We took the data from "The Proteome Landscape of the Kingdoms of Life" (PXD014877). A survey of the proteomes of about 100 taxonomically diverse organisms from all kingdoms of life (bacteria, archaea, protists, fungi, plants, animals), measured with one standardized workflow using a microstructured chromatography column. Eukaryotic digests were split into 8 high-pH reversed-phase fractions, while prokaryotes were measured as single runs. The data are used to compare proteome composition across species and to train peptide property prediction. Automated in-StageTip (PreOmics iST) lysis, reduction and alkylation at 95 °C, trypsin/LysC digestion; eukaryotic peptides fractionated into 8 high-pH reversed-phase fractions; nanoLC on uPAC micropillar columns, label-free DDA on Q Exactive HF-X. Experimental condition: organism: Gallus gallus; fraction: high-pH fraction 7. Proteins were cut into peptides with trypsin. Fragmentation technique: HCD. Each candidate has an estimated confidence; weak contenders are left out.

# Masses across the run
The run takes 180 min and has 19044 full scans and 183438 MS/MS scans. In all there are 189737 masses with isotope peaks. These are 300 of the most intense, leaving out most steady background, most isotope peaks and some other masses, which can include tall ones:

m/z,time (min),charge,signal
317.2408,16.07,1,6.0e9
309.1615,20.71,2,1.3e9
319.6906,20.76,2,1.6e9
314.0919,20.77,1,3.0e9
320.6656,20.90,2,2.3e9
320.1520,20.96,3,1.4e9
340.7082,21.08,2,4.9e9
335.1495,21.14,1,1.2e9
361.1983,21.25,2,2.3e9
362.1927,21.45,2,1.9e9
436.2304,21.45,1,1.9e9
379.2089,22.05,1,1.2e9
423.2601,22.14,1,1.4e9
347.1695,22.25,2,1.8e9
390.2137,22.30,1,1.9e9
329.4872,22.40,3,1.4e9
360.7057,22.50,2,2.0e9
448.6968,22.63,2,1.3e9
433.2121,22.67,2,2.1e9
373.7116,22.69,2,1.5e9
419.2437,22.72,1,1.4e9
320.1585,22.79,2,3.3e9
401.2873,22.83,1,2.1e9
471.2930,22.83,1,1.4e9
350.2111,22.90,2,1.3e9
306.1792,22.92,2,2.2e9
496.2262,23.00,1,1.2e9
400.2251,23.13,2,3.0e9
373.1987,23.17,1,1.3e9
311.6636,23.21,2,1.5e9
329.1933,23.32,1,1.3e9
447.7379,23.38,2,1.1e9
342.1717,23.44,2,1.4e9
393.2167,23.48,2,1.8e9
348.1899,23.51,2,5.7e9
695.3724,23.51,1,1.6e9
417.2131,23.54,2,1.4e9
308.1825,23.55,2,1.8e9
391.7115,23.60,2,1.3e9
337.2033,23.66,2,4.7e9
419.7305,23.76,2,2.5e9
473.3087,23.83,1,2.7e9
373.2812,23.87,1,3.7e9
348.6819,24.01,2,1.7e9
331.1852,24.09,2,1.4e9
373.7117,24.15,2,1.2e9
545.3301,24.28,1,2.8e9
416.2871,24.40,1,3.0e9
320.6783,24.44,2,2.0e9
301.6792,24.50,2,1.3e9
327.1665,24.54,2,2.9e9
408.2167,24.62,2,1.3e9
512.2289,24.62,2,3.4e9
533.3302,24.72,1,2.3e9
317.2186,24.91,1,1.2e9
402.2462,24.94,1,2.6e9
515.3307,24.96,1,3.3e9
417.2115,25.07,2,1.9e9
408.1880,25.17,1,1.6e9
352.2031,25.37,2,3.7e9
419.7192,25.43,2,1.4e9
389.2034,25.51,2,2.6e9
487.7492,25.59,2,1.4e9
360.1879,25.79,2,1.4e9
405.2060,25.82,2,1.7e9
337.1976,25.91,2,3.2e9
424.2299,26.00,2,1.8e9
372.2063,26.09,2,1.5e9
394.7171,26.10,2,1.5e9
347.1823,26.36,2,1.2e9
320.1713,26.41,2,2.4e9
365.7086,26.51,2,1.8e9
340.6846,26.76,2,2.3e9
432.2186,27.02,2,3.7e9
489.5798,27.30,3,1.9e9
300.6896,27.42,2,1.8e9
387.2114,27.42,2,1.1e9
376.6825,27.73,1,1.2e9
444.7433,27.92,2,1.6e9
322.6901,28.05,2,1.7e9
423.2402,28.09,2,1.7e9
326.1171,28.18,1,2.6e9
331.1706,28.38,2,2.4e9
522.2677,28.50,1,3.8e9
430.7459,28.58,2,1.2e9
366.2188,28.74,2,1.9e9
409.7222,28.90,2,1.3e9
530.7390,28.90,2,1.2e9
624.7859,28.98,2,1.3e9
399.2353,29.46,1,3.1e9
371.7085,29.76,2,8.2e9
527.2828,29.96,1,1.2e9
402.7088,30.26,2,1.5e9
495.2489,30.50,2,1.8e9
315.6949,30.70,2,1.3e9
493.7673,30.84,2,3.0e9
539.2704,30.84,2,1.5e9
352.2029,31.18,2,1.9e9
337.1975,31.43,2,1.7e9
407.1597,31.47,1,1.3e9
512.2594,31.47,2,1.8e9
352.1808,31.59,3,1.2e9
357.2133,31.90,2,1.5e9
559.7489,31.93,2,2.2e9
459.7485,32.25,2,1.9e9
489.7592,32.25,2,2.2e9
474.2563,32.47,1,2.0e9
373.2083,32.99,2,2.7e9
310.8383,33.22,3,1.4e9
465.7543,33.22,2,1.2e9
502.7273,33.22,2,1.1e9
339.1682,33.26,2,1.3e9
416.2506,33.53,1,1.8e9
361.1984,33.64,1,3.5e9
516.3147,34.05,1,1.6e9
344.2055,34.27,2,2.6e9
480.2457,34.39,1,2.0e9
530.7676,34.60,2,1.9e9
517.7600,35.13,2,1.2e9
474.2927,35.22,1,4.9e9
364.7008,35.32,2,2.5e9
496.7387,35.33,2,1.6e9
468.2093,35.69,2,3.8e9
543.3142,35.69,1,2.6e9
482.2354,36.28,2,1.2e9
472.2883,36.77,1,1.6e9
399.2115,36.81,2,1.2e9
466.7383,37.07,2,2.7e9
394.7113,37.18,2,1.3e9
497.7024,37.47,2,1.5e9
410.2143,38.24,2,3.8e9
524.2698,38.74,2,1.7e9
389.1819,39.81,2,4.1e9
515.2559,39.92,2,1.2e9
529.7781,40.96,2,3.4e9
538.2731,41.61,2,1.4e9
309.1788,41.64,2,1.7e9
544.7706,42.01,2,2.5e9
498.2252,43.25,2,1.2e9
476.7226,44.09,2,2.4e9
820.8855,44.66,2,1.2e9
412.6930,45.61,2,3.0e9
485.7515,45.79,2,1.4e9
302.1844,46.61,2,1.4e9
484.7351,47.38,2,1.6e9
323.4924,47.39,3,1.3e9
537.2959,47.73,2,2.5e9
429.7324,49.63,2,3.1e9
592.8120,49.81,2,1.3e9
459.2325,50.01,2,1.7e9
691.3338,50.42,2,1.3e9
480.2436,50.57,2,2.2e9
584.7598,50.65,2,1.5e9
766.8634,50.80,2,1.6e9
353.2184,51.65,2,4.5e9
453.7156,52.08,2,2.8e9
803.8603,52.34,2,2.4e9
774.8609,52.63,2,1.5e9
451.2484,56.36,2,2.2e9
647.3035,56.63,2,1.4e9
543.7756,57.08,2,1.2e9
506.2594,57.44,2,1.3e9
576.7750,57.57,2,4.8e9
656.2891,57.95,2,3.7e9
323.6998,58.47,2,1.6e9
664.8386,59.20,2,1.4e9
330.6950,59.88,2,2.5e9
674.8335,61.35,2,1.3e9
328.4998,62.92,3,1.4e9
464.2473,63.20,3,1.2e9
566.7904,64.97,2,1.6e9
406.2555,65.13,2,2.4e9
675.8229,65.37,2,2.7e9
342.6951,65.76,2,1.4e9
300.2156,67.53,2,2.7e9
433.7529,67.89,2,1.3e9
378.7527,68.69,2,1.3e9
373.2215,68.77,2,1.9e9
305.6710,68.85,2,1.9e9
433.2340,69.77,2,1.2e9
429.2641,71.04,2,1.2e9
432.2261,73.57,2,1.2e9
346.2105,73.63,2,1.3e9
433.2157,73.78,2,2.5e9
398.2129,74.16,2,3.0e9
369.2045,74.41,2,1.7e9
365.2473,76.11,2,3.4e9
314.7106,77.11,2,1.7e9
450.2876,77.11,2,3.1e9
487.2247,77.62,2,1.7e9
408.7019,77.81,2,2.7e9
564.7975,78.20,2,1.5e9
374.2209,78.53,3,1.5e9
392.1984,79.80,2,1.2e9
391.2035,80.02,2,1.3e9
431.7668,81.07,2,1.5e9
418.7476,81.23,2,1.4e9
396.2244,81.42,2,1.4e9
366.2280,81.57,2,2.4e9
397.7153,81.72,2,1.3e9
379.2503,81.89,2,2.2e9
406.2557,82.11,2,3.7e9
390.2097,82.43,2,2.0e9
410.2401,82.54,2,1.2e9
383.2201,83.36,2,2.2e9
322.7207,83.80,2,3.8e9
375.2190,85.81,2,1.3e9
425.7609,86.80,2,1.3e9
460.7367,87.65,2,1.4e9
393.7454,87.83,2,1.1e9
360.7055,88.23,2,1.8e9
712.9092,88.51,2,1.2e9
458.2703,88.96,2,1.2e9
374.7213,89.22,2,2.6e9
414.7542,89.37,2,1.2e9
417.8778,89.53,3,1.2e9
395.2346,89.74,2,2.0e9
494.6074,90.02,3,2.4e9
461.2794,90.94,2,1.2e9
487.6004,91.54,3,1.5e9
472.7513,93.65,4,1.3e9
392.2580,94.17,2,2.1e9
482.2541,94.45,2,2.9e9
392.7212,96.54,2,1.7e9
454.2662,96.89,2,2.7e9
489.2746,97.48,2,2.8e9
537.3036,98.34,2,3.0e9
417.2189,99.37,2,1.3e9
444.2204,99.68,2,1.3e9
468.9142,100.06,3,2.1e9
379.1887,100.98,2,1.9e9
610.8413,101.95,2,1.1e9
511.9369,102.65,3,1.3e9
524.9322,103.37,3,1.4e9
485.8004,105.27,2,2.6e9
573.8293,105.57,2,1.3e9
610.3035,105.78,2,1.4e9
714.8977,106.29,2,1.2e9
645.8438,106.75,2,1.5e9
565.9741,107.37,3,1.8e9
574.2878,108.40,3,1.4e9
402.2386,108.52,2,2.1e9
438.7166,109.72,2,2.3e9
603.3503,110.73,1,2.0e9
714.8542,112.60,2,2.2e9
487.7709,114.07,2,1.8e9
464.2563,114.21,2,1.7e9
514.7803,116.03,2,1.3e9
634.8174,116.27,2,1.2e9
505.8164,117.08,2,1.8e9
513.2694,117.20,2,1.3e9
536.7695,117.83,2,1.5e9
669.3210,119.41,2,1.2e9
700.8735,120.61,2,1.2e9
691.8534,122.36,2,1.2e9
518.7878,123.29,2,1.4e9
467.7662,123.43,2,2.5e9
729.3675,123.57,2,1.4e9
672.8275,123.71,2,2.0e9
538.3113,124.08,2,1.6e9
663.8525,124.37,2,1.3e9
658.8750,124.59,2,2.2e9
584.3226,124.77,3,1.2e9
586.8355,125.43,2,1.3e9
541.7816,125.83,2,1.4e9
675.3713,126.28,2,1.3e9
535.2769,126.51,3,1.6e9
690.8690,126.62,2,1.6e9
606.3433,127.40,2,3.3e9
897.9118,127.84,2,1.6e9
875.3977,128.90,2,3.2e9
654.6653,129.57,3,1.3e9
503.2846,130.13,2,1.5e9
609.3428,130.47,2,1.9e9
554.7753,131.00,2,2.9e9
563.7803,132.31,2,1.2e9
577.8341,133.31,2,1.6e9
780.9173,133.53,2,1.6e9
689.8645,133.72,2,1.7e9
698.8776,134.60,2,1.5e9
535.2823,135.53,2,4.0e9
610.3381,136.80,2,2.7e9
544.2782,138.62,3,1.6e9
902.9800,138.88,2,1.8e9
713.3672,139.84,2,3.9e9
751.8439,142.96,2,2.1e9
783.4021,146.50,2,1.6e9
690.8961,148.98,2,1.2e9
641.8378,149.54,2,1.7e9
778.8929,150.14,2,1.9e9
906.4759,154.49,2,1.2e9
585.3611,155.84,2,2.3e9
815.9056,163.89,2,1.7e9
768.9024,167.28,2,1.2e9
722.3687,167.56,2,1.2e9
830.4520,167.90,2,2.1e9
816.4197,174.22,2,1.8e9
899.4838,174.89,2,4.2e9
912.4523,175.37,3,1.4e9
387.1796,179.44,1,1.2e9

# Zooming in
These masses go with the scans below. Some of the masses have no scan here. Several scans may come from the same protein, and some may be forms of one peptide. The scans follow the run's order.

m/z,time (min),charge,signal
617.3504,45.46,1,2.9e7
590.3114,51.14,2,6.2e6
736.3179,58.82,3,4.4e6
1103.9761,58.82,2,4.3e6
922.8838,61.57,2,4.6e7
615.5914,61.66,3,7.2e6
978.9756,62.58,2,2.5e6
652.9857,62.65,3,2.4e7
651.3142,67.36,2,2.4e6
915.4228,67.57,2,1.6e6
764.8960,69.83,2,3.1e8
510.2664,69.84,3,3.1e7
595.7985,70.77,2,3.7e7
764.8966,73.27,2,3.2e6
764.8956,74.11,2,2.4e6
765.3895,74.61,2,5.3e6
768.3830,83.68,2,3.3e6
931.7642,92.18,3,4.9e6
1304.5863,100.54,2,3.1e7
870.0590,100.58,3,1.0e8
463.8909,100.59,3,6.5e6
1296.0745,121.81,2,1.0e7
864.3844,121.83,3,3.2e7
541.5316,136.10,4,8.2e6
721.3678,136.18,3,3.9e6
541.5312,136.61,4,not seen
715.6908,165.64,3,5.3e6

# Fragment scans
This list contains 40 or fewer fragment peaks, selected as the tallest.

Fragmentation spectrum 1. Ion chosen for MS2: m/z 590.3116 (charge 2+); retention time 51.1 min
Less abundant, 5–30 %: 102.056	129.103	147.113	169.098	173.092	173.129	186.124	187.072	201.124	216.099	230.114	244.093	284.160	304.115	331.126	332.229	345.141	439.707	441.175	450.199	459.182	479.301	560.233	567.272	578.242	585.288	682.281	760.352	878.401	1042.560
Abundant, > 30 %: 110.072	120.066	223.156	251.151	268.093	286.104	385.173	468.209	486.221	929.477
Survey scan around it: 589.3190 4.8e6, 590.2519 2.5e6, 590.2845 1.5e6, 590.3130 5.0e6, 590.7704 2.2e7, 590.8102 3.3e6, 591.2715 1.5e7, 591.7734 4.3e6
Annotation:
* 147.113 = y1 +K
* 929.477 = y8
* 1042.560 = y9 +I
* 251.151 = b2 +HI
* 129.103 = y1-18
* 223.156 = a2
* 102.056 = imm. E
* 110.072 = imm. H
Peptide: HITDPESRPK - 35%; else HIYEKQSFK - 15%
The fragments do not clearly separate these candidates.
From: Mitotic checkpoint protein bub-3 (bub-3, Q9XWH0, Caenorhabditis elegans), if the peptide is right

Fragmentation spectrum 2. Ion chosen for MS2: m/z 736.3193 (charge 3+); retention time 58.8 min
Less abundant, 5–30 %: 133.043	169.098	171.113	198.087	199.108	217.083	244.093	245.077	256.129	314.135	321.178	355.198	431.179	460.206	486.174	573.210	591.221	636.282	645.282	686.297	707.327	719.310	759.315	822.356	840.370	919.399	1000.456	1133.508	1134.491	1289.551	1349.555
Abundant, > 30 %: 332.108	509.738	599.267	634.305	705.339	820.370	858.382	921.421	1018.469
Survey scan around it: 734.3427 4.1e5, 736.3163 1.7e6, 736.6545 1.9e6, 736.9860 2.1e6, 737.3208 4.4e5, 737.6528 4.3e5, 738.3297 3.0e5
Annotation:
* 321.178 = y3 +SSK
* 634.305 = y6 +PTD
* 705.339 = y7 +A
* 820.370 = y8 +D
* 921.421 = y9 +T
* 1018.469 = y10 +P
* 509.738 = y10(2+)
* 1133.508 = y11 +D
* 1349.555 = y13 +SE
* 591.221 = b7
* 759.315 = b9 +PA
* 858.382 = b10 +V
* 1000.456 = y10-18
* 198.087 = b3-18
* 486.174 = b6-18
* 573.210 = b7-18
* 840.370 = b10-18
* 169.098 = int PA
* 171.113 = int AV
* 199.108 = int PT
* 217.083 = int SE
* 245.077 = int ED
* 256.129 = int ASP
* 314.135 = int DPT
* 332.108 = int SED
* 355.198 = int SPAV
* 431.179 = int VSED
* 599.267 = int PAVSED
* 133.043 = imm. C(cam)
Peptide: GSAC(cam)GASPAVSEDPTDAPTDSSK - 90%
From: Transcription termination factor 1 (TTF1, R4GLV7)

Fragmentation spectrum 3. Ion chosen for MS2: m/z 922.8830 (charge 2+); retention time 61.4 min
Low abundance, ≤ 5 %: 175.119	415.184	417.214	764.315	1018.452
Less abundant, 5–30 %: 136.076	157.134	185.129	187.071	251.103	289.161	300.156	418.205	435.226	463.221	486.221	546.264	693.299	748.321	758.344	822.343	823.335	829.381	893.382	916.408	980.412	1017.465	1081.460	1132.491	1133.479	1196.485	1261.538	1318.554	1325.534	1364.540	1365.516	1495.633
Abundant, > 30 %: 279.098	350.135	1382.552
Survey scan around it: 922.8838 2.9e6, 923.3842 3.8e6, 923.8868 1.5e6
Annotation:
* 175.119 = y1 +R
* 289.161 = y2 +N
* 418.205 = y3 +E
* 546.264 = y5 +GA
* 693.299 = y6 +M(ox)
* 822.343 = y7 +E
* 893.382 = y8 +A
* 980.412 = y9 +S
* 1081.460 = y10 +T
* 1196.485 = y11 +D
* 1325.534 = y12 +E
* 1382.552 = y13 +G
* 1495.633 = y14 +L
* 748.321 = y14(2+)
* 279.098 = b2 +YD
* 350.135 = b3 +A
* 463.221 = b4 +L
* 764.315 = b7 +GED
* 758.344 = y7-64
* 829.381 = y8-64
* 916.408 = y9-64
* 1017.465 = y10-64
* 1132.491 = y11-64
* 1261.538 = y12-64
* 1318.554 = y13-64
* 1364.540 = y13-18
* 1365.516 = y13-17
* 251.103 = a2
* 435.226 = a4
* 157.134 = int AL-28
* 185.129 = int AL
* 187.071 = int DA
* 300.156 = int DAL
* 415.184 = int LGED
* 136.076 = imm. Y
Peptide: YDALGEDTSAEM(ox)GAENR - 99%
From: Nucleolar protein 58 (NOP58, E1BUS2)

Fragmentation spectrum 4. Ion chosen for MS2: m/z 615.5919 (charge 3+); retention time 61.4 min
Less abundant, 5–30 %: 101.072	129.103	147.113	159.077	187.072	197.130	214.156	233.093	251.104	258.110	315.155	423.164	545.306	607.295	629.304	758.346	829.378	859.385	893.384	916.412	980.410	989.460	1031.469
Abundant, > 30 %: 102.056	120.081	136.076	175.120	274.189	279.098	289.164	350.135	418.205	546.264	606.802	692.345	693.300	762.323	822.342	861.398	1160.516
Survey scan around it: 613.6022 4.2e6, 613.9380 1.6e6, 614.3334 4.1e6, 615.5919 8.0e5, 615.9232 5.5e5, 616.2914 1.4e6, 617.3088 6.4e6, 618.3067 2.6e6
The same neutral mass as scan 3, in a different charge state and at about the same time. Shared peaks include that scan's y1, y2, y3, y5, y6, y7, y8 and y9.
Annotation:
* 175.120 = y1 +R
* 289.164 = y2 +N
* 418.205 = y3 +E
* 546.264 = y5 +GA
* 693.300 = y6 +M(ox)
* 822.342 = y7 +E
* 893.384 = y8 +A
* 980.410 = y9 +S
* 279.098 = b2 +YD
* 350.135 = b3 +A
* 629.304 = y6-64
* 758.346 = y7-64
* 829.378 = y8-64
* 916.412 = y9-64
* 251.104 = a2
* 159.077 = int SA
* 187.072 = int DA
* 258.110 = int GAE
* 102.056 = imm. E
* 136.076 = imm. Y
Peptide: YDALGEDTSAEM(ox)GAENR - 99%
From: Nucleolar protein 58 (NOP58, E1BUS2)

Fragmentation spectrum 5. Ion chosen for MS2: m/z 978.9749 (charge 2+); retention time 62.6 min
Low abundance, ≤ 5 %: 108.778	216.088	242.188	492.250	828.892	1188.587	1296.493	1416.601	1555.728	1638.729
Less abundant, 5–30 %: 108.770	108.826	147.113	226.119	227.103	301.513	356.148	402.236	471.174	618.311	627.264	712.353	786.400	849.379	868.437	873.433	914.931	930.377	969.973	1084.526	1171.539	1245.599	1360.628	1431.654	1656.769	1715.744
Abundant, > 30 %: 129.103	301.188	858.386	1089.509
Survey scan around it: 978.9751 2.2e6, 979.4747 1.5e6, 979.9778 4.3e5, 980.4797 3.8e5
Annotation:
* 147.113 = y1 +K
* 301.188 = y3 +PG
* 402.236 = y4 +T
* 618.311 = y6 +SE
* 786.400 = y8 +PA
* 873.433 = y9 +S
* 1089.509 = y11 +SE
* 1188.587 = y12 +V
* 1245.599 = y13 +G
* 1360.628 = y14 +D
* 1715.744 = y17 +PEE
* 858.386 = y17(2+)
* 914.931 = y18(2+) +L
* 242.188 = b2 +KL
* 712.353 = b6
* 868.437 = b8 +GV
* 1084.526 = b10 +SE
* 1171.539 = b11 +S
* 1555.728 = b15
* 1656.769 = b16 +T
* 828.892 = b16(2+)
* 129.103 = y1-18
* 849.379 = y17-18(2+)
* 969.973 = parent-18(2+)
* 227.103 = int PE
* 356.148 = int PEE
* 471.174 = int PEED
* 627.264 = int PEEDGV
Peptide: KLPEEDGVSESPASETPGK - 99%
From: Transcription termination factor 1 (TTF1, R4GLV7)

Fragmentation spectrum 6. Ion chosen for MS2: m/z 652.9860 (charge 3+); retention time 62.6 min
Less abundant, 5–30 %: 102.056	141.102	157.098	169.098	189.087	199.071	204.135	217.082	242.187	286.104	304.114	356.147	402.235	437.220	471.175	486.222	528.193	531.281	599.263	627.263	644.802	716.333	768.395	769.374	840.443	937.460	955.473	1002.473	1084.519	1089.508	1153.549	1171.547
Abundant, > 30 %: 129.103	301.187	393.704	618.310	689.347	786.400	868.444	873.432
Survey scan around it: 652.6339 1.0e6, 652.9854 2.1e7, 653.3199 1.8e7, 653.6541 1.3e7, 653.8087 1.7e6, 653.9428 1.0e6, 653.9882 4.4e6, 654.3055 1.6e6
Same neutral mass as scan 5, in a different charge state and at about the same time. The peaks in common include that scan's b10, b11, y3, y4, y6, y8, y9 and y11.
Annotation:
* 204.135 = y2 +GK
* 301.187 = y3 +P
* 402.235 = y4 +T
* 531.281 = y5 +E
* 618.310 = y6 +S
* 689.347 = y7 +A
* 786.400 = y8 +P
* 393.704 = y8(2+)
* 873.432 = y9 +S
* 437.220 = y9(2+)
* 1002.473 = y10 +E
* 1089.508 = y11 +S
* 242.187 = b2 +KL
* 769.374 = b7
* 868.444 = b8 +V
* 955.473 = b9 +S
* 1084.519 = b10 +E
* 1171.547 = b11 +S
* 129.103 = y1-18
* 768.395 = y8-18
* 937.460 = b9-18
* 1153.549 = b11-18
* 840.443 = a8
* 141.102 = int PA-28
* 157.098 = int GV
* 169.098 = int PA
* 189.087 = int SE-28
* 199.071 = int SE-18
* 217.082 = int SE
* 286.104 = int SES-18
* 304.114 = int SES
* 356.147 = int PEE
* 471.175 = int PEED
* 486.222 = int PASET
* 528.193 = int PEEDG
* 627.263 = int PEEDGV
* 102.056 = imm. E
Peptide: KLPEEDGVSESPASETPGK - 99%
From: Transcription termination factor 1 (TTF1, R4GLV7)

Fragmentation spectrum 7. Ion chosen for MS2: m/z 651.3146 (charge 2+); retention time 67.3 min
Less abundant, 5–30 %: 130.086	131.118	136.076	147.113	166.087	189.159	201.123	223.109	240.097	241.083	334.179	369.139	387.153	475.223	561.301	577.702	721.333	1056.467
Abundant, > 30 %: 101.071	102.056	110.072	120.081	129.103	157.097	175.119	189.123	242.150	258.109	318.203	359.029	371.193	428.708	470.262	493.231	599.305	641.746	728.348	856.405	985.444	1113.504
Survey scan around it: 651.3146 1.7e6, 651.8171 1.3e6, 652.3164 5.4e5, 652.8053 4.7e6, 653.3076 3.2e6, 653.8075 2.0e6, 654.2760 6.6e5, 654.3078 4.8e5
Annotation:
* 189.123 = y2 +VA
* 242.150 = b2 +IQ
* 371.193 = b3 +E
* 470.262 = b4 +V
* 599.305 = b5 +E
* 728.348 = b6 +E
* 856.405 = b7 +Q
* 985.444 = b8 +E
* 1113.504 = b10 +AG
* 240.097 = int EAG-18
* 258.109 = int EAG
* 369.139 = int EEQ-18
* 387.153 = int EEQ
* 101.071 = imm. Q
* 102.056 = imm. E
Peptide: IQEVEEQEAGVA - 99%
From: Nucleolar protein 58 (NOP58, E1BUS2)

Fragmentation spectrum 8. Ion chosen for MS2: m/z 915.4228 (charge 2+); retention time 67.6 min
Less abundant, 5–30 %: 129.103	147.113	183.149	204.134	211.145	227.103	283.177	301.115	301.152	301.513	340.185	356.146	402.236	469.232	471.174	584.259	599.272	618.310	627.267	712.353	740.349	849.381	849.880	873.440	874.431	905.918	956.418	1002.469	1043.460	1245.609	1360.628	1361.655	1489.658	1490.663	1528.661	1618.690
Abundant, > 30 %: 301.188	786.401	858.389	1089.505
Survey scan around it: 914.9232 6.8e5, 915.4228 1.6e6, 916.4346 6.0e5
Annotation:
* 147.113 = y1 +K
* 204.134 = y2 +G
* 301.188 = y3 +P
* 402.236 = y4 +T
* 618.310 = y6 +SE
* 786.401 = y8 +PA
* 873.440 = y9 +S
* 1002.469 = y10 +E
* 1089.505 = y11 +S
* 1245.609 = y13 +GV
* 1360.628 = y14 +D
* 1489.658 = y15 +E
* 1618.690 = y16 +E
* 858.389 = y17(2+) +P
* 211.145 = b2 +LP
* 340.185 = b3 +E
* 469.232 = b4 +E
* 584.259 = b5 +D
* 740.349 = b7 +GV
* 956.418 = b9 +SE
* 1043.460 = b10 +S
* 1528.661 = b15
* 129.103 = y1-18
* 283.177 = y3-18
* 849.381 = y17-18(2+)
* 849.880 = y17-17(2+)
* 183.149 = a2
* 712.353 = a7
* 905.918 = parent-18(2+)
* 227.103 = int PE
* 356.146 = int PEE
* 471.174 = int PEED
* 627.267 = int PEEDGV
* 1490.663 = y15 M+1
Peptide: LPEEDGVSESPASETPGK picked at isotope +1 - 90%
From: Transcription termination factor 1 (TTF1, R4GLV7)

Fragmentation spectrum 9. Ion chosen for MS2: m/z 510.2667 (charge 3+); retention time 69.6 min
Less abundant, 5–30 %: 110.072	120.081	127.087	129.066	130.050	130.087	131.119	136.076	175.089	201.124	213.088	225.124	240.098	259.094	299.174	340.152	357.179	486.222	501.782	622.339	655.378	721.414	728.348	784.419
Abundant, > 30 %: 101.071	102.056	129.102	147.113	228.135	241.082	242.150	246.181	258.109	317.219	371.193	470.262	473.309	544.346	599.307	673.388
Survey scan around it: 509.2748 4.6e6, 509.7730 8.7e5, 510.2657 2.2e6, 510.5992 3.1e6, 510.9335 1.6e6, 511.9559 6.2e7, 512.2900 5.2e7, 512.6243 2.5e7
Relative to scan 7, this peptide measures about 227.16 Da heavier. Recurring here: that scan's b2, b3, b4, b5 and b6.
Annotation:
* 147.113 = y1 +K
* 246.181 = y2 +V
* 317.219 = y3 +A
* 473.309 = y5 +GV
* 544.346 = y6 +A
* 673.388 = y7 +E
* 242.150 = b2 +IQ
* 371.193 = b3 +E
* 470.262 = b4 +V
* 599.307 = b5 +E
* 728.348 = b6 +E
* 129.102 = y1-18
* 130.087 = y1-17
* 655.378 = y7-18
* 784.419 = y8-17
* 225.124 = b2-17
* 129.066 = int AG
* 228.135 = int AGV
* 240.098 = int QE-18
* 241.082 = int EE-18
* 258.109 = int QE
* 259.094 = int EE
* 299.174 = int AGVA
* 357.179 = int QEV
* 486.222 = int QEVE
* 101.071 = imm. Q
* 102.056 = imm. E
Peptide: IQEVEEQEAGVAVK - 99%
From: Nucleolar protein 58 (NOP58, E1BUS2)

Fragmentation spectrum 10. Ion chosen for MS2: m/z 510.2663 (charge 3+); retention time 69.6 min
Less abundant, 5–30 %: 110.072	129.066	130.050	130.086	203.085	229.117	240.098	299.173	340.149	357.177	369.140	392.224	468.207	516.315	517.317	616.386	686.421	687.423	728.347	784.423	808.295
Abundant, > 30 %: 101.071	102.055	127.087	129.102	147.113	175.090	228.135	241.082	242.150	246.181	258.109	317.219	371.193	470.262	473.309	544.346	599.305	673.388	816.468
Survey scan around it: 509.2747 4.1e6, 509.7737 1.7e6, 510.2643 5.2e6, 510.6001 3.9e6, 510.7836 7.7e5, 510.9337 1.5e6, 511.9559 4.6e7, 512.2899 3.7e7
The same precursor as scan 9 and at about the same time. Shared peaks include that scan's b5, b6, y1, y2, y3, y5, y6 and y7.
Annotation:
* 147.113 = y1 +K
* 246.181 = y2 +V
* 317.219 = y3 +A
* 473.309 = y5 +GV
* 544.346 = y6 +A
* 673.388 = y7 +E
* 242.150 = b2 +IQ
* 371.193 = b3 +E
* 470.262 = b4 +V
* 599.305 = b5 +E
* 728.347 = b6 +E
* 129.102 = y1-18
* 130.086 = y1-17
* 784.423 = y8-17
* 392.224 = y8-18(2+)
* 129.066 = int AG
* 228.135 = int AGV
* 229.117 = int EV
* 240.098 = int QE-18
* 258.109 = int QE
* 299.173 = int AGVA
* 357.177 = int QEV
* 101.071 = imm. Q
* 102.055 = imm. E
Peptide: IQEVEEQEAGVAVK - 99%
From: Nucleolar protein 58 (NOP58, E1BUS2)

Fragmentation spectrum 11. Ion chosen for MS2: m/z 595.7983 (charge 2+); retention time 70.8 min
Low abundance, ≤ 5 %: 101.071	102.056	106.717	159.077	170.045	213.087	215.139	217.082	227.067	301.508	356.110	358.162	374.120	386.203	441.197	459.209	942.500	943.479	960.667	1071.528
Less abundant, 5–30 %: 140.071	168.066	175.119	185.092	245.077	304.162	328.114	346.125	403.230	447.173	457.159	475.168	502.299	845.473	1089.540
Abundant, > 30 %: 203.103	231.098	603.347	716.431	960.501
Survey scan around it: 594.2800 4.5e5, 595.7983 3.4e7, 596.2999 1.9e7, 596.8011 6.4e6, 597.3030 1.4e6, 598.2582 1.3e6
Annotation:
* 175.119 = y1 +R
* 304.162 = y2 +E
* 403.230 = y3 +V
* 502.299 = y4 +V
* 603.347 = y5 +T
* 716.431 = y6 +I
* 845.473 = y7 +E
* 960.501 = y8 +D
* 1089.540 = y9 +E
* 231.098 = b2 +TE
* 346.125 = b3 +D
* 475.168 = b4 +E
* 386.203 = y3-17
* 943.479 = y8-17
* 1071.528 = y9-18
* 213.087 = b2-18
* 328.114 = b3-18
* 457.159 = b4-18
* 203.103 = a2
* 447.173 = a4
* 215.139 = int IT
* 217.082 = int ED-28
* 227.067 = int ED-18
* 245.077 = int ED
* 356.110 = int EDE-18
* 358.162 = int DEI
* 374.120 = int EDE
* 459.209 = int DEIT
* 102.056 = imm. E
Peptide: TEDEITVVER - 99%
From: Kinetochore protein SPC25 (SPC25, A0A8V0ZXG0)

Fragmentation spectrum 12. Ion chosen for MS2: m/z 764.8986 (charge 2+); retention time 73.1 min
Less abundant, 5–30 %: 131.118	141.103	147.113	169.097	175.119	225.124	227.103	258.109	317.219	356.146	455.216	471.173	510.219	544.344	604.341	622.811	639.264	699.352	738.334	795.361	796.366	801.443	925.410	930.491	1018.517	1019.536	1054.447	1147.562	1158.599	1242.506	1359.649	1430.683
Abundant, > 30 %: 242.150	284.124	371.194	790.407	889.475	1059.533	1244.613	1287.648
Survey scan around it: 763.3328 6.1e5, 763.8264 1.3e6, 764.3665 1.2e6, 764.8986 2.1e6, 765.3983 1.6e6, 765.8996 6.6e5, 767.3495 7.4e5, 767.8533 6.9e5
Same neutral mass as scan 9, at another charge, but 4 min later. Shared peaks include that scan's b2, b3, y1, y3 and y6.
Annotation:
* 147.113 = y1 +K
* 317.219 = y3 +AV
* 544.344 = y6 +AGV
* 801.443 = y8 +QE
* 930.491 = y9 +E
* 1059.533 = y10 +E
* 1158.599 = y11 +V
* 1287.648 = y12 +E
* 242.150 = b2 +IQ
* 371.194 = b3 +E
* 699.352 = y13-18(2+)
* 225.124 = b2-17
* 258.109 = int EAG
Peptide: IQEVEEQEAGVAVK - 99%
From: Nucleolar protein 58 (NOP58, E1BUS2)

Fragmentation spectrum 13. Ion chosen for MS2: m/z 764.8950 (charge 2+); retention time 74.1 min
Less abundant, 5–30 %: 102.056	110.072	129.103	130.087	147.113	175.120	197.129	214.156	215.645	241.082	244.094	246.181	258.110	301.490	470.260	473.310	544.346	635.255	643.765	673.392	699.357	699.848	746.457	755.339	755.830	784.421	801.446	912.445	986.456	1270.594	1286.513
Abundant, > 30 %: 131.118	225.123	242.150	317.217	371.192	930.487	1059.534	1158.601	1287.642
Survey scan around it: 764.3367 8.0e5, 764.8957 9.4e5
Same neutral mass as scan 10, at another charge, but 4 min later. Recurring here: scan 10's b3, b4, y1, y2, y3, y5, y6 and y7.
Annotation:
* 147.113 = y1 +K
* 246.181 = y2 +V
* 317.217 = y3 +A
* 473.310 = y5 +GV
* 544.346 = y6 +A
* 673.392 = y7 +E
* 801.446 = y8 +Q
* 930.487 = y9 +E
* 1059.534 = y10 +E
* 1158.601 = y11 +V
* 1287.642 = y12 +E
* 242.150 = b2 +IQ
* 371.192 = b3 +E
* 470.260 = b4 +V
* 129.103 = y1-18
* 130.087 = y1-17
* 784.421 = y8-17
* 699.848 = y13-17(2+)
* 225.123 = b2-17
* 214.156 = a2
* 258.110 = int QE
* 102.056 = imm. E
Peptide: IQEVEEQEAGVAVK - 99%
From: Nucleolar protein 58 (NOP58, E1BUS2)

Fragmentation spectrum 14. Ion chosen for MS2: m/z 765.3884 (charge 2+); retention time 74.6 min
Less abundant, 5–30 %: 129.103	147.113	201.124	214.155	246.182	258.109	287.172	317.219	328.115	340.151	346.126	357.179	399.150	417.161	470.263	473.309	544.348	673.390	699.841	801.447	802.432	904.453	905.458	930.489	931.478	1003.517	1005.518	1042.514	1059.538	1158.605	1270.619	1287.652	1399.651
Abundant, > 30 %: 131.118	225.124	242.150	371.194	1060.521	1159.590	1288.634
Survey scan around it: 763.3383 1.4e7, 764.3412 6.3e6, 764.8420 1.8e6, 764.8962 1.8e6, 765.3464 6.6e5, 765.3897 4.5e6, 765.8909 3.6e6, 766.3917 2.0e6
Against scan 12, the neutral mass is about 0.98 Da heavier. Shared peaks include scan 12's b2, b3, y1, y3 and y6. Moved by the same mass: scan 12's y8 to 802.432, y9 to 931.478, y10 to 1060.521, y11 to 1159.590, y12 to 1288.634.
Annotation:
* 147.113 = y1 +K
* 246.182 = y2 +V
* 317.219 = y3 +A
* 473.309 = y5 +GV
* 544.348 = y6 +A
* 673.390 = y7 +E
* 802.432 = y8 +Q(deam)
* 931.478 = y9 +E
* 1060.521 = y10 +E
* 1159.590 = y11 +V
* 1288.634 = y12 +E
* 242.150 = b2 +IQ
* 371.194 = b3 +E
* 470.263 = b4 +V
* 129.103 = y1-18
* 1042.514 = y10-18
* 1270.619 = y12-18
* 1399.651 = y13-17
* 699.841 = y13-18(2+)
* 225.124 = b2-17
* 214.155 = a2
* 258.109 = int QE
* 357.179 = int QEV
Peptide: IQEVEEQ(deam)EAGVAVK - 98%
From: Nucleolar protein 58 (NOP58, E1BUS2)

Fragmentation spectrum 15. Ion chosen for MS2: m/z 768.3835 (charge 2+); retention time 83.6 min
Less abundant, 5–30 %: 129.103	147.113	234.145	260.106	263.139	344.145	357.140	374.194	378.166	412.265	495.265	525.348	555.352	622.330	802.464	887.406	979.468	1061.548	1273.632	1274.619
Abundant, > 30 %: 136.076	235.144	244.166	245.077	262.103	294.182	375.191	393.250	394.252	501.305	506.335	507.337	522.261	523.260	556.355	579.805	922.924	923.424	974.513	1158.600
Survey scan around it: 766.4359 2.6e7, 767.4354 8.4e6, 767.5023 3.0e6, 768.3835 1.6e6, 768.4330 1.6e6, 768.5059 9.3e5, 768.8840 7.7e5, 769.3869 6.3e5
Annotation:
* 147.113 = y1 +K
* 234.145 = y2 +S
* 501.305 = y5 +PAV
* 802.464 = y8 +STL
* 974.513 = y10 +GD
* 1061.548 = y11 +S
* 1158.600 = y12 +P
* 579.805 = y12(2+)
* 1273.632 = y13 +D
* 263.139 = b2 +VY
* 378.166 = b3 +D
* 129.103 = y1-18
* 235.144 = a2
* 357.140 = int DPSG
* 136.076 = imm. Y
Peptide: VYDPSGDSTLPAVSK - 99%
From: Nucleolar protein 58 (NOP58, E1BUS2)

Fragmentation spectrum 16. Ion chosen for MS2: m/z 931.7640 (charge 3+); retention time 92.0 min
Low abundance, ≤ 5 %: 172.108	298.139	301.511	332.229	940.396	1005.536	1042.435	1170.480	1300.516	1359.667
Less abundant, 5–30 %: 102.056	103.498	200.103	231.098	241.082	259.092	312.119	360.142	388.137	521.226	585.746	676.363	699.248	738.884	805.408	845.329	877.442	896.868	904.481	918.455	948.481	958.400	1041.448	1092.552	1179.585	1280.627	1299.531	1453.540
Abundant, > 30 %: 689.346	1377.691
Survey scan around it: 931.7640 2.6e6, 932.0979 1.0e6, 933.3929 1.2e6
Annotation:
* 332.229 = y2 +K(cam)K
* 676.363 = y5 +NTE
* 805.408 = y6 +E
* 904.481 = y7 +V
* 1005.536 = y8 +T
* 1092.552 = y9 +S
* 1179.585 = y10 +S
* 1280.627 = y11 +T
* 1377.691 = y12 +P
* 689.346 = y12(2+)
* 738.884 = y13(2+) +V
* 918.455 = y16(2+) +TEE
* 200.103 = b2 +QA
* 845.329 = b7
* 958.400 = b8 +L
* 1359.667 = y12-18
* 312.119 = b3-17
* 699.248 = b6-17
* 940.396 = b8-18
* 1041.448 = b9-18
* 1042.435 = b9-17
* 1170.480 = b10-18
* 1299.531 = b11-18
* 1300.516 = b11-17
* 172.108 = a2
* 231.098 = int TE
* 241.082 = int EE-18
* 259.092 = int EE
* 360.142 = int TEE
* 388.137 = int EEE
* 102.056 = imm. E
Peptide: QAEEEEELTEEVPTSSTVENTEK(cam)K - 70%
From: Nucleolar protein 58 (NOP58, E1BUS2), if the peptide is right

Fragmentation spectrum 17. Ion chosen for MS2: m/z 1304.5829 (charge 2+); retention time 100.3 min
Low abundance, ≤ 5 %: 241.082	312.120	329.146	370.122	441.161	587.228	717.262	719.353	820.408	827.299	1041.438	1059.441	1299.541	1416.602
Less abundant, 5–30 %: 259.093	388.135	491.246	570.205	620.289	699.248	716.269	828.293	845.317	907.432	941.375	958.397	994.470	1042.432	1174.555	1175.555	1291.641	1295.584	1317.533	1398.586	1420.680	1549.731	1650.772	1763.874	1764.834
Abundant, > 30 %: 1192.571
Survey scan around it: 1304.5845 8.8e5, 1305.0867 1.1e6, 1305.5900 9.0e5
Annotation:
* 491.246 = y4
* 620.289 = y5 +E
* 719.353 = y6 +V
* 820.408 = y7 +T
* 907.432 = y8 +S
* 994.470 = y9 +S
* 1192.571 = y11 +PT
* 1291.641 = y12 +V
* 1420.680 = y13 +E
* 1549.731 = y14 +E
* 1650.772 = y15 +T
* 1763.874 = y16 +L
* 329.146 = b3 +QAE
* 587.228 = b5 +EE
* 716.269 = b6 +E
* 845.317 = b7 +E
* 958.397 = b8 +L
* 1059.441 = b9 +T
* 1317.533 = b11 +EE
* 1416.602 = b12 +V
* 1174.555 = y11-18
* 1175.555 = y11-17
* 312.120 = b3-17
* 441.161 = b4-17
* 570.205 = b5-17
* 699.248 = b6-17
* 827.299 = b7-18
* 828.293 = b7-17
* 941.375 = b8-17
* 1041.438 = b9-18
* 1042.432 = b9-17
* 1398.586 = b12-18
* 1295.584 = parent-18(2+)
* 241.082 = int EE-18
* 259.093 = int EE
* 370.122 = int EEE-18
* 388.135 = int EEE
Peptide: QAEEEEELTEEVPTSSTVENTEK - 99%
From: Nucleolar protein 58 (NOP58, E1BUS2)

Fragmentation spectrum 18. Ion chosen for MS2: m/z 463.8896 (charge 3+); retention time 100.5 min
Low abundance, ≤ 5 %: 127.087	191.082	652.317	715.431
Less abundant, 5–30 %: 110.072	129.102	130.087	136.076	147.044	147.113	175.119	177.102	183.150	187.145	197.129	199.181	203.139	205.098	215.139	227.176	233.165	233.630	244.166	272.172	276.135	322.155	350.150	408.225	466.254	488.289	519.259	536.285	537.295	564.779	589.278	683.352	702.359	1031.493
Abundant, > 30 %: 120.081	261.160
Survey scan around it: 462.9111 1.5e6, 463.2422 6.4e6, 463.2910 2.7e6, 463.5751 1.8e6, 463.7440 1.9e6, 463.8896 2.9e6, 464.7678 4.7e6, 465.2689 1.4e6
Annotation:
* 147.113 = y1 +K
* 244.166 = y2 +P
* 488.289 = y4 +PF
* 1031.493 = y9
* 564.779 = y10(2+) +P
* 205.098 = b2 +FG
* 129.102 = y1-18
* 130.087 = y1-17
* 177.102 = a2
* 110.072 = imm. H
* 120.081 = imm. F
Peptide: FGGPGDSFHPFPK - 99%
From: Alpha-L-iduronidase (RCJMB04_31l23, Q5F366)

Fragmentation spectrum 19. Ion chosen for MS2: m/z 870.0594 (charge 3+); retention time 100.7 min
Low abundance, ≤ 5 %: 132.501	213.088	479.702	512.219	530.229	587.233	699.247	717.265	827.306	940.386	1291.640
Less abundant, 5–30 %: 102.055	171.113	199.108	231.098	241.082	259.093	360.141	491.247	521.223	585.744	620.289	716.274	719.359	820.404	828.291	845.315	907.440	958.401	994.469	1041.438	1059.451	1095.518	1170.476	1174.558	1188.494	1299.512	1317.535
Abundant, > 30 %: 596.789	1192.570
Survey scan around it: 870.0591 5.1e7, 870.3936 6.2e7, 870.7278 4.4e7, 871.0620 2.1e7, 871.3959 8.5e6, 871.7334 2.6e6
Same neutral mass as scan 17, at another charge and at about the same time. Shared peaks include scan 17's y4, y5, y6, y7, y8, y9, y11 and y12.
Annotation:
* 491.247 = y4
* 620.289 = y5 +E
* 719.359 = y6 +V
* 820.404 = y7 +T
* 907.440 = y8 +S
* 994.469 = y9 +S
* 1095.518 = y10 +T
* 1192.570 = y11 +P
* 596.789 = y11(2+)
* 1291.640 = y12 +V
* 587.233 = b5
* 716.274 = b6 +E
* 845.315 = b7 +E
* 958.401 = b8 +L
* 1059.451 = b9 +T
* 1188.494 = b10 +E
* 1317.535 = b11 +E
* 1174.558 = y11-18
* 699.247 = b6-17
* 827.306 = b7-18
* 828.291 = b7-17
* 940.386 = b8-18
* 1041.438 = b9-18
* 1170.476 = b10-18
* 1299.512 = b11-18
* 171.113 = int PT-28
* 199.108 = int PT
* 213.088 = int TE-18
* 231.098 = int TE
* 241.082 = int EE-18
* 259.093 = int EE
* 360.141 = int TEE
* 102.055 = imm. E
Peptide: QAEEEEELTEEVPTSSTVENTEK - 99%
From: Nucleolar protein 58 (NOP58, E1BUS2)

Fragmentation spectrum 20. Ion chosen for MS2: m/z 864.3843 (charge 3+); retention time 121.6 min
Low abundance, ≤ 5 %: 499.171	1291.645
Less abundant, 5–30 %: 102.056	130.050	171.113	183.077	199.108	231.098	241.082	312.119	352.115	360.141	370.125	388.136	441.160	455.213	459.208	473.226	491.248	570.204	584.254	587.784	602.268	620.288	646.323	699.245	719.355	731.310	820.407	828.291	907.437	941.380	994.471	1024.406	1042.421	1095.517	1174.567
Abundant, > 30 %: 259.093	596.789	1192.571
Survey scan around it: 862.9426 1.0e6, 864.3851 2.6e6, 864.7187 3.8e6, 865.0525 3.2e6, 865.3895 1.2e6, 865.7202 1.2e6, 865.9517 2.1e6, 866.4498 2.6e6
Compared with scan 17, this peptide measures about 17.02 Da lighter. The peaks in common include scan 17's y4, y5, y6, y7, y8, y9, y11 and y12. Moved by the same mass: that scan's b3 to 312.119, b5 to 570.204, b6 to 699.245, b7 to 828.291, b8 to 941.380.
Annotation:
* 491.248 = y4
* 620.288 = y5 +E
* 719.355 = y6 +V
* 820.407 = y7 +T
* 907.437 = y8 +S
* 994.471 = y9 +S
* 1095.517 = y10 +T
* 1192.571 = y11 +P
* 596.789 = y11(2+)
* 1291.645 = y12 +V
* 646.323 = y12(2+)
* 183.077 = b2 +(pyro)-QA
* 312.119 = b3 +E
* 441.160 = b4 +E
* 570.204 = b5 +E
* 699.245 = b6 +E
* 828.291 = b7 +E
* 941.380 = b8 +L
* 1042.421 = b9 +T
* 1174.567 = y11-18
* 587.784 = y11-18(2+)
* 1024.406 = b9-18
* 171.113 = int PT-28
* 199.108 = int PT
* 231.098 = int TE
* 241.082 = int EE-18
* 259.093 = int EE
* 360.141 = int TEE
* 370.125 = int EEE-18
* 388.136 = int EEE
* 455.213 = int EEVP
* 459.208 = int TEEV
* 473.226 = int EELT
* 102.056 = imm. E
Peptide: (pyro)-QAEEEEELTEEVPTSSTVENTEK - 99%
From: Nucleolar protein 58 (NOP58, E1BUS2)

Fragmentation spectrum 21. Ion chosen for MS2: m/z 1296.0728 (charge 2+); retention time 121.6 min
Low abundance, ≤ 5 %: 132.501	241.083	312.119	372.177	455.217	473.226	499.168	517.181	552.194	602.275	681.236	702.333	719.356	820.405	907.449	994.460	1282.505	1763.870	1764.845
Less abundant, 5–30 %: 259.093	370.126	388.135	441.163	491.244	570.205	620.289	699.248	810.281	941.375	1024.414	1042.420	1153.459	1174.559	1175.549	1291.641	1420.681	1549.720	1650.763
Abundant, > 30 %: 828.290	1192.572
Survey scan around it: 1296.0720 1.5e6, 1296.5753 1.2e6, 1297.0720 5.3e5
The same neutral mass as scan 20, in a different charge state and at about the same time. The peaks in common include that scan's y4, y5, y6, y7, y8, y9, y11 and y12.
Annotation:
* 491.244 = y4
* 620.289 = y5 +E
* 719.356 = y6 +V
* 820.405 = y7 +T
* 907.449 = y8 +S
* 994.460 = y9 +S
* 1192.572 = y11 +PT
* 1291.641 = y12 +V
* 1420.681 = y13 +E
* 1549.720 = y14 +E
* 1650.763 = y15 +T
* 1763.870 = y16 +L
* 312.119 = b3 +(pyro)-QAE
* 441.163 = b4 +E
* 570.205 = b5 +E
* 699.248 = b6 +E
* 828.290 = b7 +E
* 941.375 = b8 +L
* 1042.420 = b9 +T
* 602.275 = y5-18
* 702.333 = y6-17
* 1174.559 = y11-18
* 1175.549 = y11-17
* 552.194 = b5-18
* 681.236 = b6-18
* 810.281 = b7-18
* 1024.414 = b9-18
* 1153.459 = b10-18
* 1282.505 = b11-18
* 241.083 = int EE-18
* 259.093 = int EE
* 370.126 = int EEE-18
* 372.177 = int EEL
* 388.135 = int EEE
* 455.217 = int EEVP
* 473.226 = int EELT
* 517.181 = int EEEE
Peptide: (pyro)-QAEEEEELTEEVPTSSTVENTEK - 99%
From: Nucleolar protein 58 (NOP58, E1BUS2)

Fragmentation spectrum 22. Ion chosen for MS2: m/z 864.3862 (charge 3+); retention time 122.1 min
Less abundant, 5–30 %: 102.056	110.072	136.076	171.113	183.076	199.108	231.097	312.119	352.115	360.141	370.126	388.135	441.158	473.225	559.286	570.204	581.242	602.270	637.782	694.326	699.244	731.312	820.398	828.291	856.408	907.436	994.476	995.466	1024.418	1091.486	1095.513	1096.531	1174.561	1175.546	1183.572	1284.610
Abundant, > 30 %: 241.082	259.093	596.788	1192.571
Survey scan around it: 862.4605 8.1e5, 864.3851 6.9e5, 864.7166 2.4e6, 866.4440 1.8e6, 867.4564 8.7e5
The same precursor as scan 20. Recurring here: that scan's b6, b7, y7, y8, y9, y10, y11 and y11(2+).
Annotation:
* 820.398 = y7
* 907.436 = y8 +S
* 994.476 = y9 +S
* 1095.513 = y10 +T
* 1192.571 = y11 +P
* 596.788 = y11(2+)
* 183.076 = b2 +(pyro)-QA
* 312.119 = b3 +E
* 441.158 = b4 +E
* 570.204 = b5 +E
* 699.244 = b6 +E
* 828.291 = b7 +E
* 602.270 = y5-18
* 1174.561 = y11-18
* 1175.546 = y11-17
* 1024.418 = b9-18
* 171.113 = int PT-28
* 199.108 = int PT
* 231.097 = int TE
* 241.082 = int EE-18
* 259.093 = int EE
* 360.141 = int TEE
* 370.126 = int EEE-18
* 388.135 = int EEE
* 473.225 = int EELT
* 102.056 = imm. E
Peptide: (pyro)-QAEEEEELTEEVPTSSTVENTEK - 99%
From: Nucleolar protein 58 (NOP58, E1BUS2)

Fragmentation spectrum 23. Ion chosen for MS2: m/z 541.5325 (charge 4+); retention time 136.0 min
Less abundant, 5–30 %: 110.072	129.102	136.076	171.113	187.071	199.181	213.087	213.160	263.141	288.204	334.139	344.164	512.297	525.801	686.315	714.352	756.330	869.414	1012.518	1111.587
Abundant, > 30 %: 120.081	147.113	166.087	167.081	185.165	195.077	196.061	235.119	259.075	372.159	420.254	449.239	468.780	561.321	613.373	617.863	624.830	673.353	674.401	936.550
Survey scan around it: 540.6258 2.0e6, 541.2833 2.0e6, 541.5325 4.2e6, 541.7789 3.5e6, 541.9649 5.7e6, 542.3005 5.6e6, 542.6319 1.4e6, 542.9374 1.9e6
Annotation:
* 288.204 = y2 +IR
* 512.297 = y4 +HS
* 714.352 = y6 +SD
* 1012.518 = y9 +GQL
* 1111.587 = y10 +V
* 624.830 = y11(2+) +H
* 673.353 = y12(2+) +P
* 449.239 = y12(3+)
* 686.315 = b6-18
* 334.139 = int GEF
* 110.072 = imm. H
* 120.081 = imm. F
Peptide: QELGEFIPHVGQLSDHSIR picked at isotope +1 - 90%
From: Transcription termination factor 1 (TTF1, R4GLV7)

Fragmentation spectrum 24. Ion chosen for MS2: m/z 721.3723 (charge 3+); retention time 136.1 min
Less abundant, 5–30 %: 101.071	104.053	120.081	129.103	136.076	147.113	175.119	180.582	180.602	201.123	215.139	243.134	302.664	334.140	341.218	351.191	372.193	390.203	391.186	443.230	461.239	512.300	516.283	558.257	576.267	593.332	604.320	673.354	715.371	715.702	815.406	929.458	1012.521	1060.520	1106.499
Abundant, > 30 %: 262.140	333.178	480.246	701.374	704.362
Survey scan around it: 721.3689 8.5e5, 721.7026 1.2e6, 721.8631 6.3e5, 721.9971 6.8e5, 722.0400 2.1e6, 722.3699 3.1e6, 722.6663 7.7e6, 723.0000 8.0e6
Annotation:
* 175.119 = y1 +R
* 512.300 = y4 +HSI
* 1012.521 = y9
* 673.354 = y12(2+) +PHV
* 101.071 = a1
* 715.371 = parent-18(3+)
* 715.702 = parent-17(3+)
* 120.081 = imm. F
Peptide: QELGEFIPHVGQLSDHSIR - 90%
From: Transcription termination factor 1 (TTF1, R4GLV7)

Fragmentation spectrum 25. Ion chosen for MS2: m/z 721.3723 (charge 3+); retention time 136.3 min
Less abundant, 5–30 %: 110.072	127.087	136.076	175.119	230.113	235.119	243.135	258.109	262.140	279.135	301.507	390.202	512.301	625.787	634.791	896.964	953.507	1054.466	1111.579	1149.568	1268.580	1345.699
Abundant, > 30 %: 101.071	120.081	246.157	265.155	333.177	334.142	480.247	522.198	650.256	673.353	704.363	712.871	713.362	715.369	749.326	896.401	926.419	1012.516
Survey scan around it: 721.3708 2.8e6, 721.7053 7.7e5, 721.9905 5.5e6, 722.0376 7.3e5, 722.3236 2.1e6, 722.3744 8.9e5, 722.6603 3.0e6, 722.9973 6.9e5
Same precursor as scan 24 and at about the same time. Recurring here: scan 24's y1, y9 and y12(2+).
Annotation:
* 175.119 = y1 +R
* 1012.516 = y9
* 1111.579 = y10 +V
* 1345.699 = y12 +PH
* 673.353 = y12(2+)
* 258.109 = b2 +QE
* 101.071 = a1
* 230.113 = a2
* 715.369 = parent-18(3+)
* 334.142 = int GEF
* 390.202 = int EFI
* 110.072 = imm. H
* 120.081 = imm. F
Peptide: QELGEFIPHVGQLSDHSIR - 90%
From: Transcription termination factor 1 (TTF1, R4GLV7)

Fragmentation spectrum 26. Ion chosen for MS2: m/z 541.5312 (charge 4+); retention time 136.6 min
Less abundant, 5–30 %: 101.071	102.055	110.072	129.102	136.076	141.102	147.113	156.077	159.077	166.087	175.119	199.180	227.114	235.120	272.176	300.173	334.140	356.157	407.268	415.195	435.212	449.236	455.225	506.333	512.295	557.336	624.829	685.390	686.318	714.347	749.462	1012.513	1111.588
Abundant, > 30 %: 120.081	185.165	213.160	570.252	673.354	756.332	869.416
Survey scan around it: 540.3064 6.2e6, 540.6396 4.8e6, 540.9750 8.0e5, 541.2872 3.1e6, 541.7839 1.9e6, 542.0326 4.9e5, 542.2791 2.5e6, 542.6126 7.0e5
Annotation:
* 175.119 = y1 +R
* 512.295 = y4 +HSI
* 714.347 = y6 +SD
* 1012.513 = y9 +GQL
* 1111.588 = y10 +V
* 624.829 = y11(2+) +H
* 673.354 = y12(2+) +P
* 449.236 = y12(3+)
* 686.318 = b6-18
* 101.071 = a1
* 334.140 = int GEF
* 102.055 = imm. E
* 110.072 = imm. H
* 120.081 = imm. F
Peptide: QELGEFIPHVGQLSDHSIR picked at isotope +1 - 90%
From: Transcription termination factor 1 (TTF1, R4GLV7)

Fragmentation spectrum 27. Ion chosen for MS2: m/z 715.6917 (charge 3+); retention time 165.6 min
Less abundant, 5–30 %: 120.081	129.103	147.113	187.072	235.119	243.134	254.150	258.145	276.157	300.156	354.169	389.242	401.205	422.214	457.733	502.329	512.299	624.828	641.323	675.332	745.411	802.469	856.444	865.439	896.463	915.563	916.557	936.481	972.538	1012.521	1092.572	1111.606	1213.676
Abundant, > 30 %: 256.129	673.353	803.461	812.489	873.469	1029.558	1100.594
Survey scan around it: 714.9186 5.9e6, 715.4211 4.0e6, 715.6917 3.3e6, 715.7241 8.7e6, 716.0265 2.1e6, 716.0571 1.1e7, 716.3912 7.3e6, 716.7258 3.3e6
Compared with scan 24, the neutral mass is about 17.04 Da lighter. The peaks in common include that scan's y4, y9 and y12(2+).
Annotation:
* 512.299 = y4
* 1012.521 = y9
* 1111.606 = y10 +V
* 624.828 = y11(2+) +H
* 673.353 = y12(2+) +P
* 896.463 = y16(2+)
* 354.169 = b3 +(pyro)-QEL
* 300.156 = int ELG
* 422.214 = int HVGQ
* 120.081 = imm. F
Peptide: (pyro)-QELGEFIPHVGQLSDHSIR - 90%
From: Transcription termination factor 1 (TTF1, R4GLV7)

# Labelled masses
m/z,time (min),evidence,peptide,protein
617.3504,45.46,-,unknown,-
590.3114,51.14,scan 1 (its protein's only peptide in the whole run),HITDPESRPK (only a guess),"bub-3, if the peptide is right (rests on one peptide)"
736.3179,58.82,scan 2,GSAC(cam)GASPAVSEDPTDAPTDSSK,TTF1
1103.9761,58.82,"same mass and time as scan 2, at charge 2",GSAC(cam)GASPAVSEDPTDAPTDSSK,TTF1
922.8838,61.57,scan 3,YDALGEDTSAEM(ox)GAENR,NOP58
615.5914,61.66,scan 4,YDALGEDTSAEM(ox)GAENR,NOP58
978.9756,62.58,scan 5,KLPEEDGVSESPASETPGK,TTF1
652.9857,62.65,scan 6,KLPEEDGVSESPASETPGK,TTF1
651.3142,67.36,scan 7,IQEVEEQEAGVA,NOP58
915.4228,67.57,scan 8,LPEEDGVSESPASETPGK picked at isotope +1,TTF1
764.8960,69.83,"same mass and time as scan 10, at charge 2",IQEVEEQEAGVAVK,NOP58
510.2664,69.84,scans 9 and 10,IQEVEEQEAGVAVK,NOP58
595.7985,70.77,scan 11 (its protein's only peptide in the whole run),TEDEITVVER,SPC25 (rests on one peptide)
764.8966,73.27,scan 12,IQEVEEQEAGVAVK,NOP58
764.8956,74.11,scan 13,IQEVEEQEAGVAVK,NOP58
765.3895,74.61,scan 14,IQEVEEQ(deam)EAGVAVK,NOP58
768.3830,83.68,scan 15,VYDPSGDSTLPAVSK,NOP58
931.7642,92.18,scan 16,QAEEEEELTEEVPTSSTVENTEK(cam)K (uncertain),"NOP58, if the peptide is right"
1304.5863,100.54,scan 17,QAEEEEELTEEVPTSSTVENTEK,NOP58
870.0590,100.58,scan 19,QAEEEEELTEEVPTSSTVENTEK,NOP58
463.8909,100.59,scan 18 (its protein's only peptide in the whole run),FGGPGDSFHPFPK,Alpha-L-iduronidase (Q5F366) (rests on one peptide)
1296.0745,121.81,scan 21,(pyro)-QAEEEEELTEEVPTSSTVENTEK,NOP58
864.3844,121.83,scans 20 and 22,(pyro)-QAEEEEELTEEVPTSSTVENTEK,NOP58
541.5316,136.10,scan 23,QELGEFIPHVGQLSDHSIR picked at isotope +1,TTF1
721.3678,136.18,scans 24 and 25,QELGEFIPHVGQLSDHSIR,TTF1
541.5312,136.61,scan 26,QELGEFIPHVGQLSDHSIR picked at isotope +1,TTF1
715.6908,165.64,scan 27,(pyro)-QELGEFIPHVGQLSDHSIR,TTF1

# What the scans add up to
- Scans 2, 5, 6, 8, 23, 24, 25, 26 and 27: 4 peptides of Transcription termination factor 1 (TTF1, R4GLV7). These scans cover residues 153-171, 233-255 and 335-353 of its 712 residues.
- Scans 3, 4, 7, 9, 10, 12, 13, 14, 15, 17, 19, 20, 21 and 22: 5 peptides of Nucleolar protein 58 (NOP58, E1BUS2). These scans cover residues 373-389, 428-442, 446-459 and 491-513 of its 527 residues. Scan 16 may belong here too.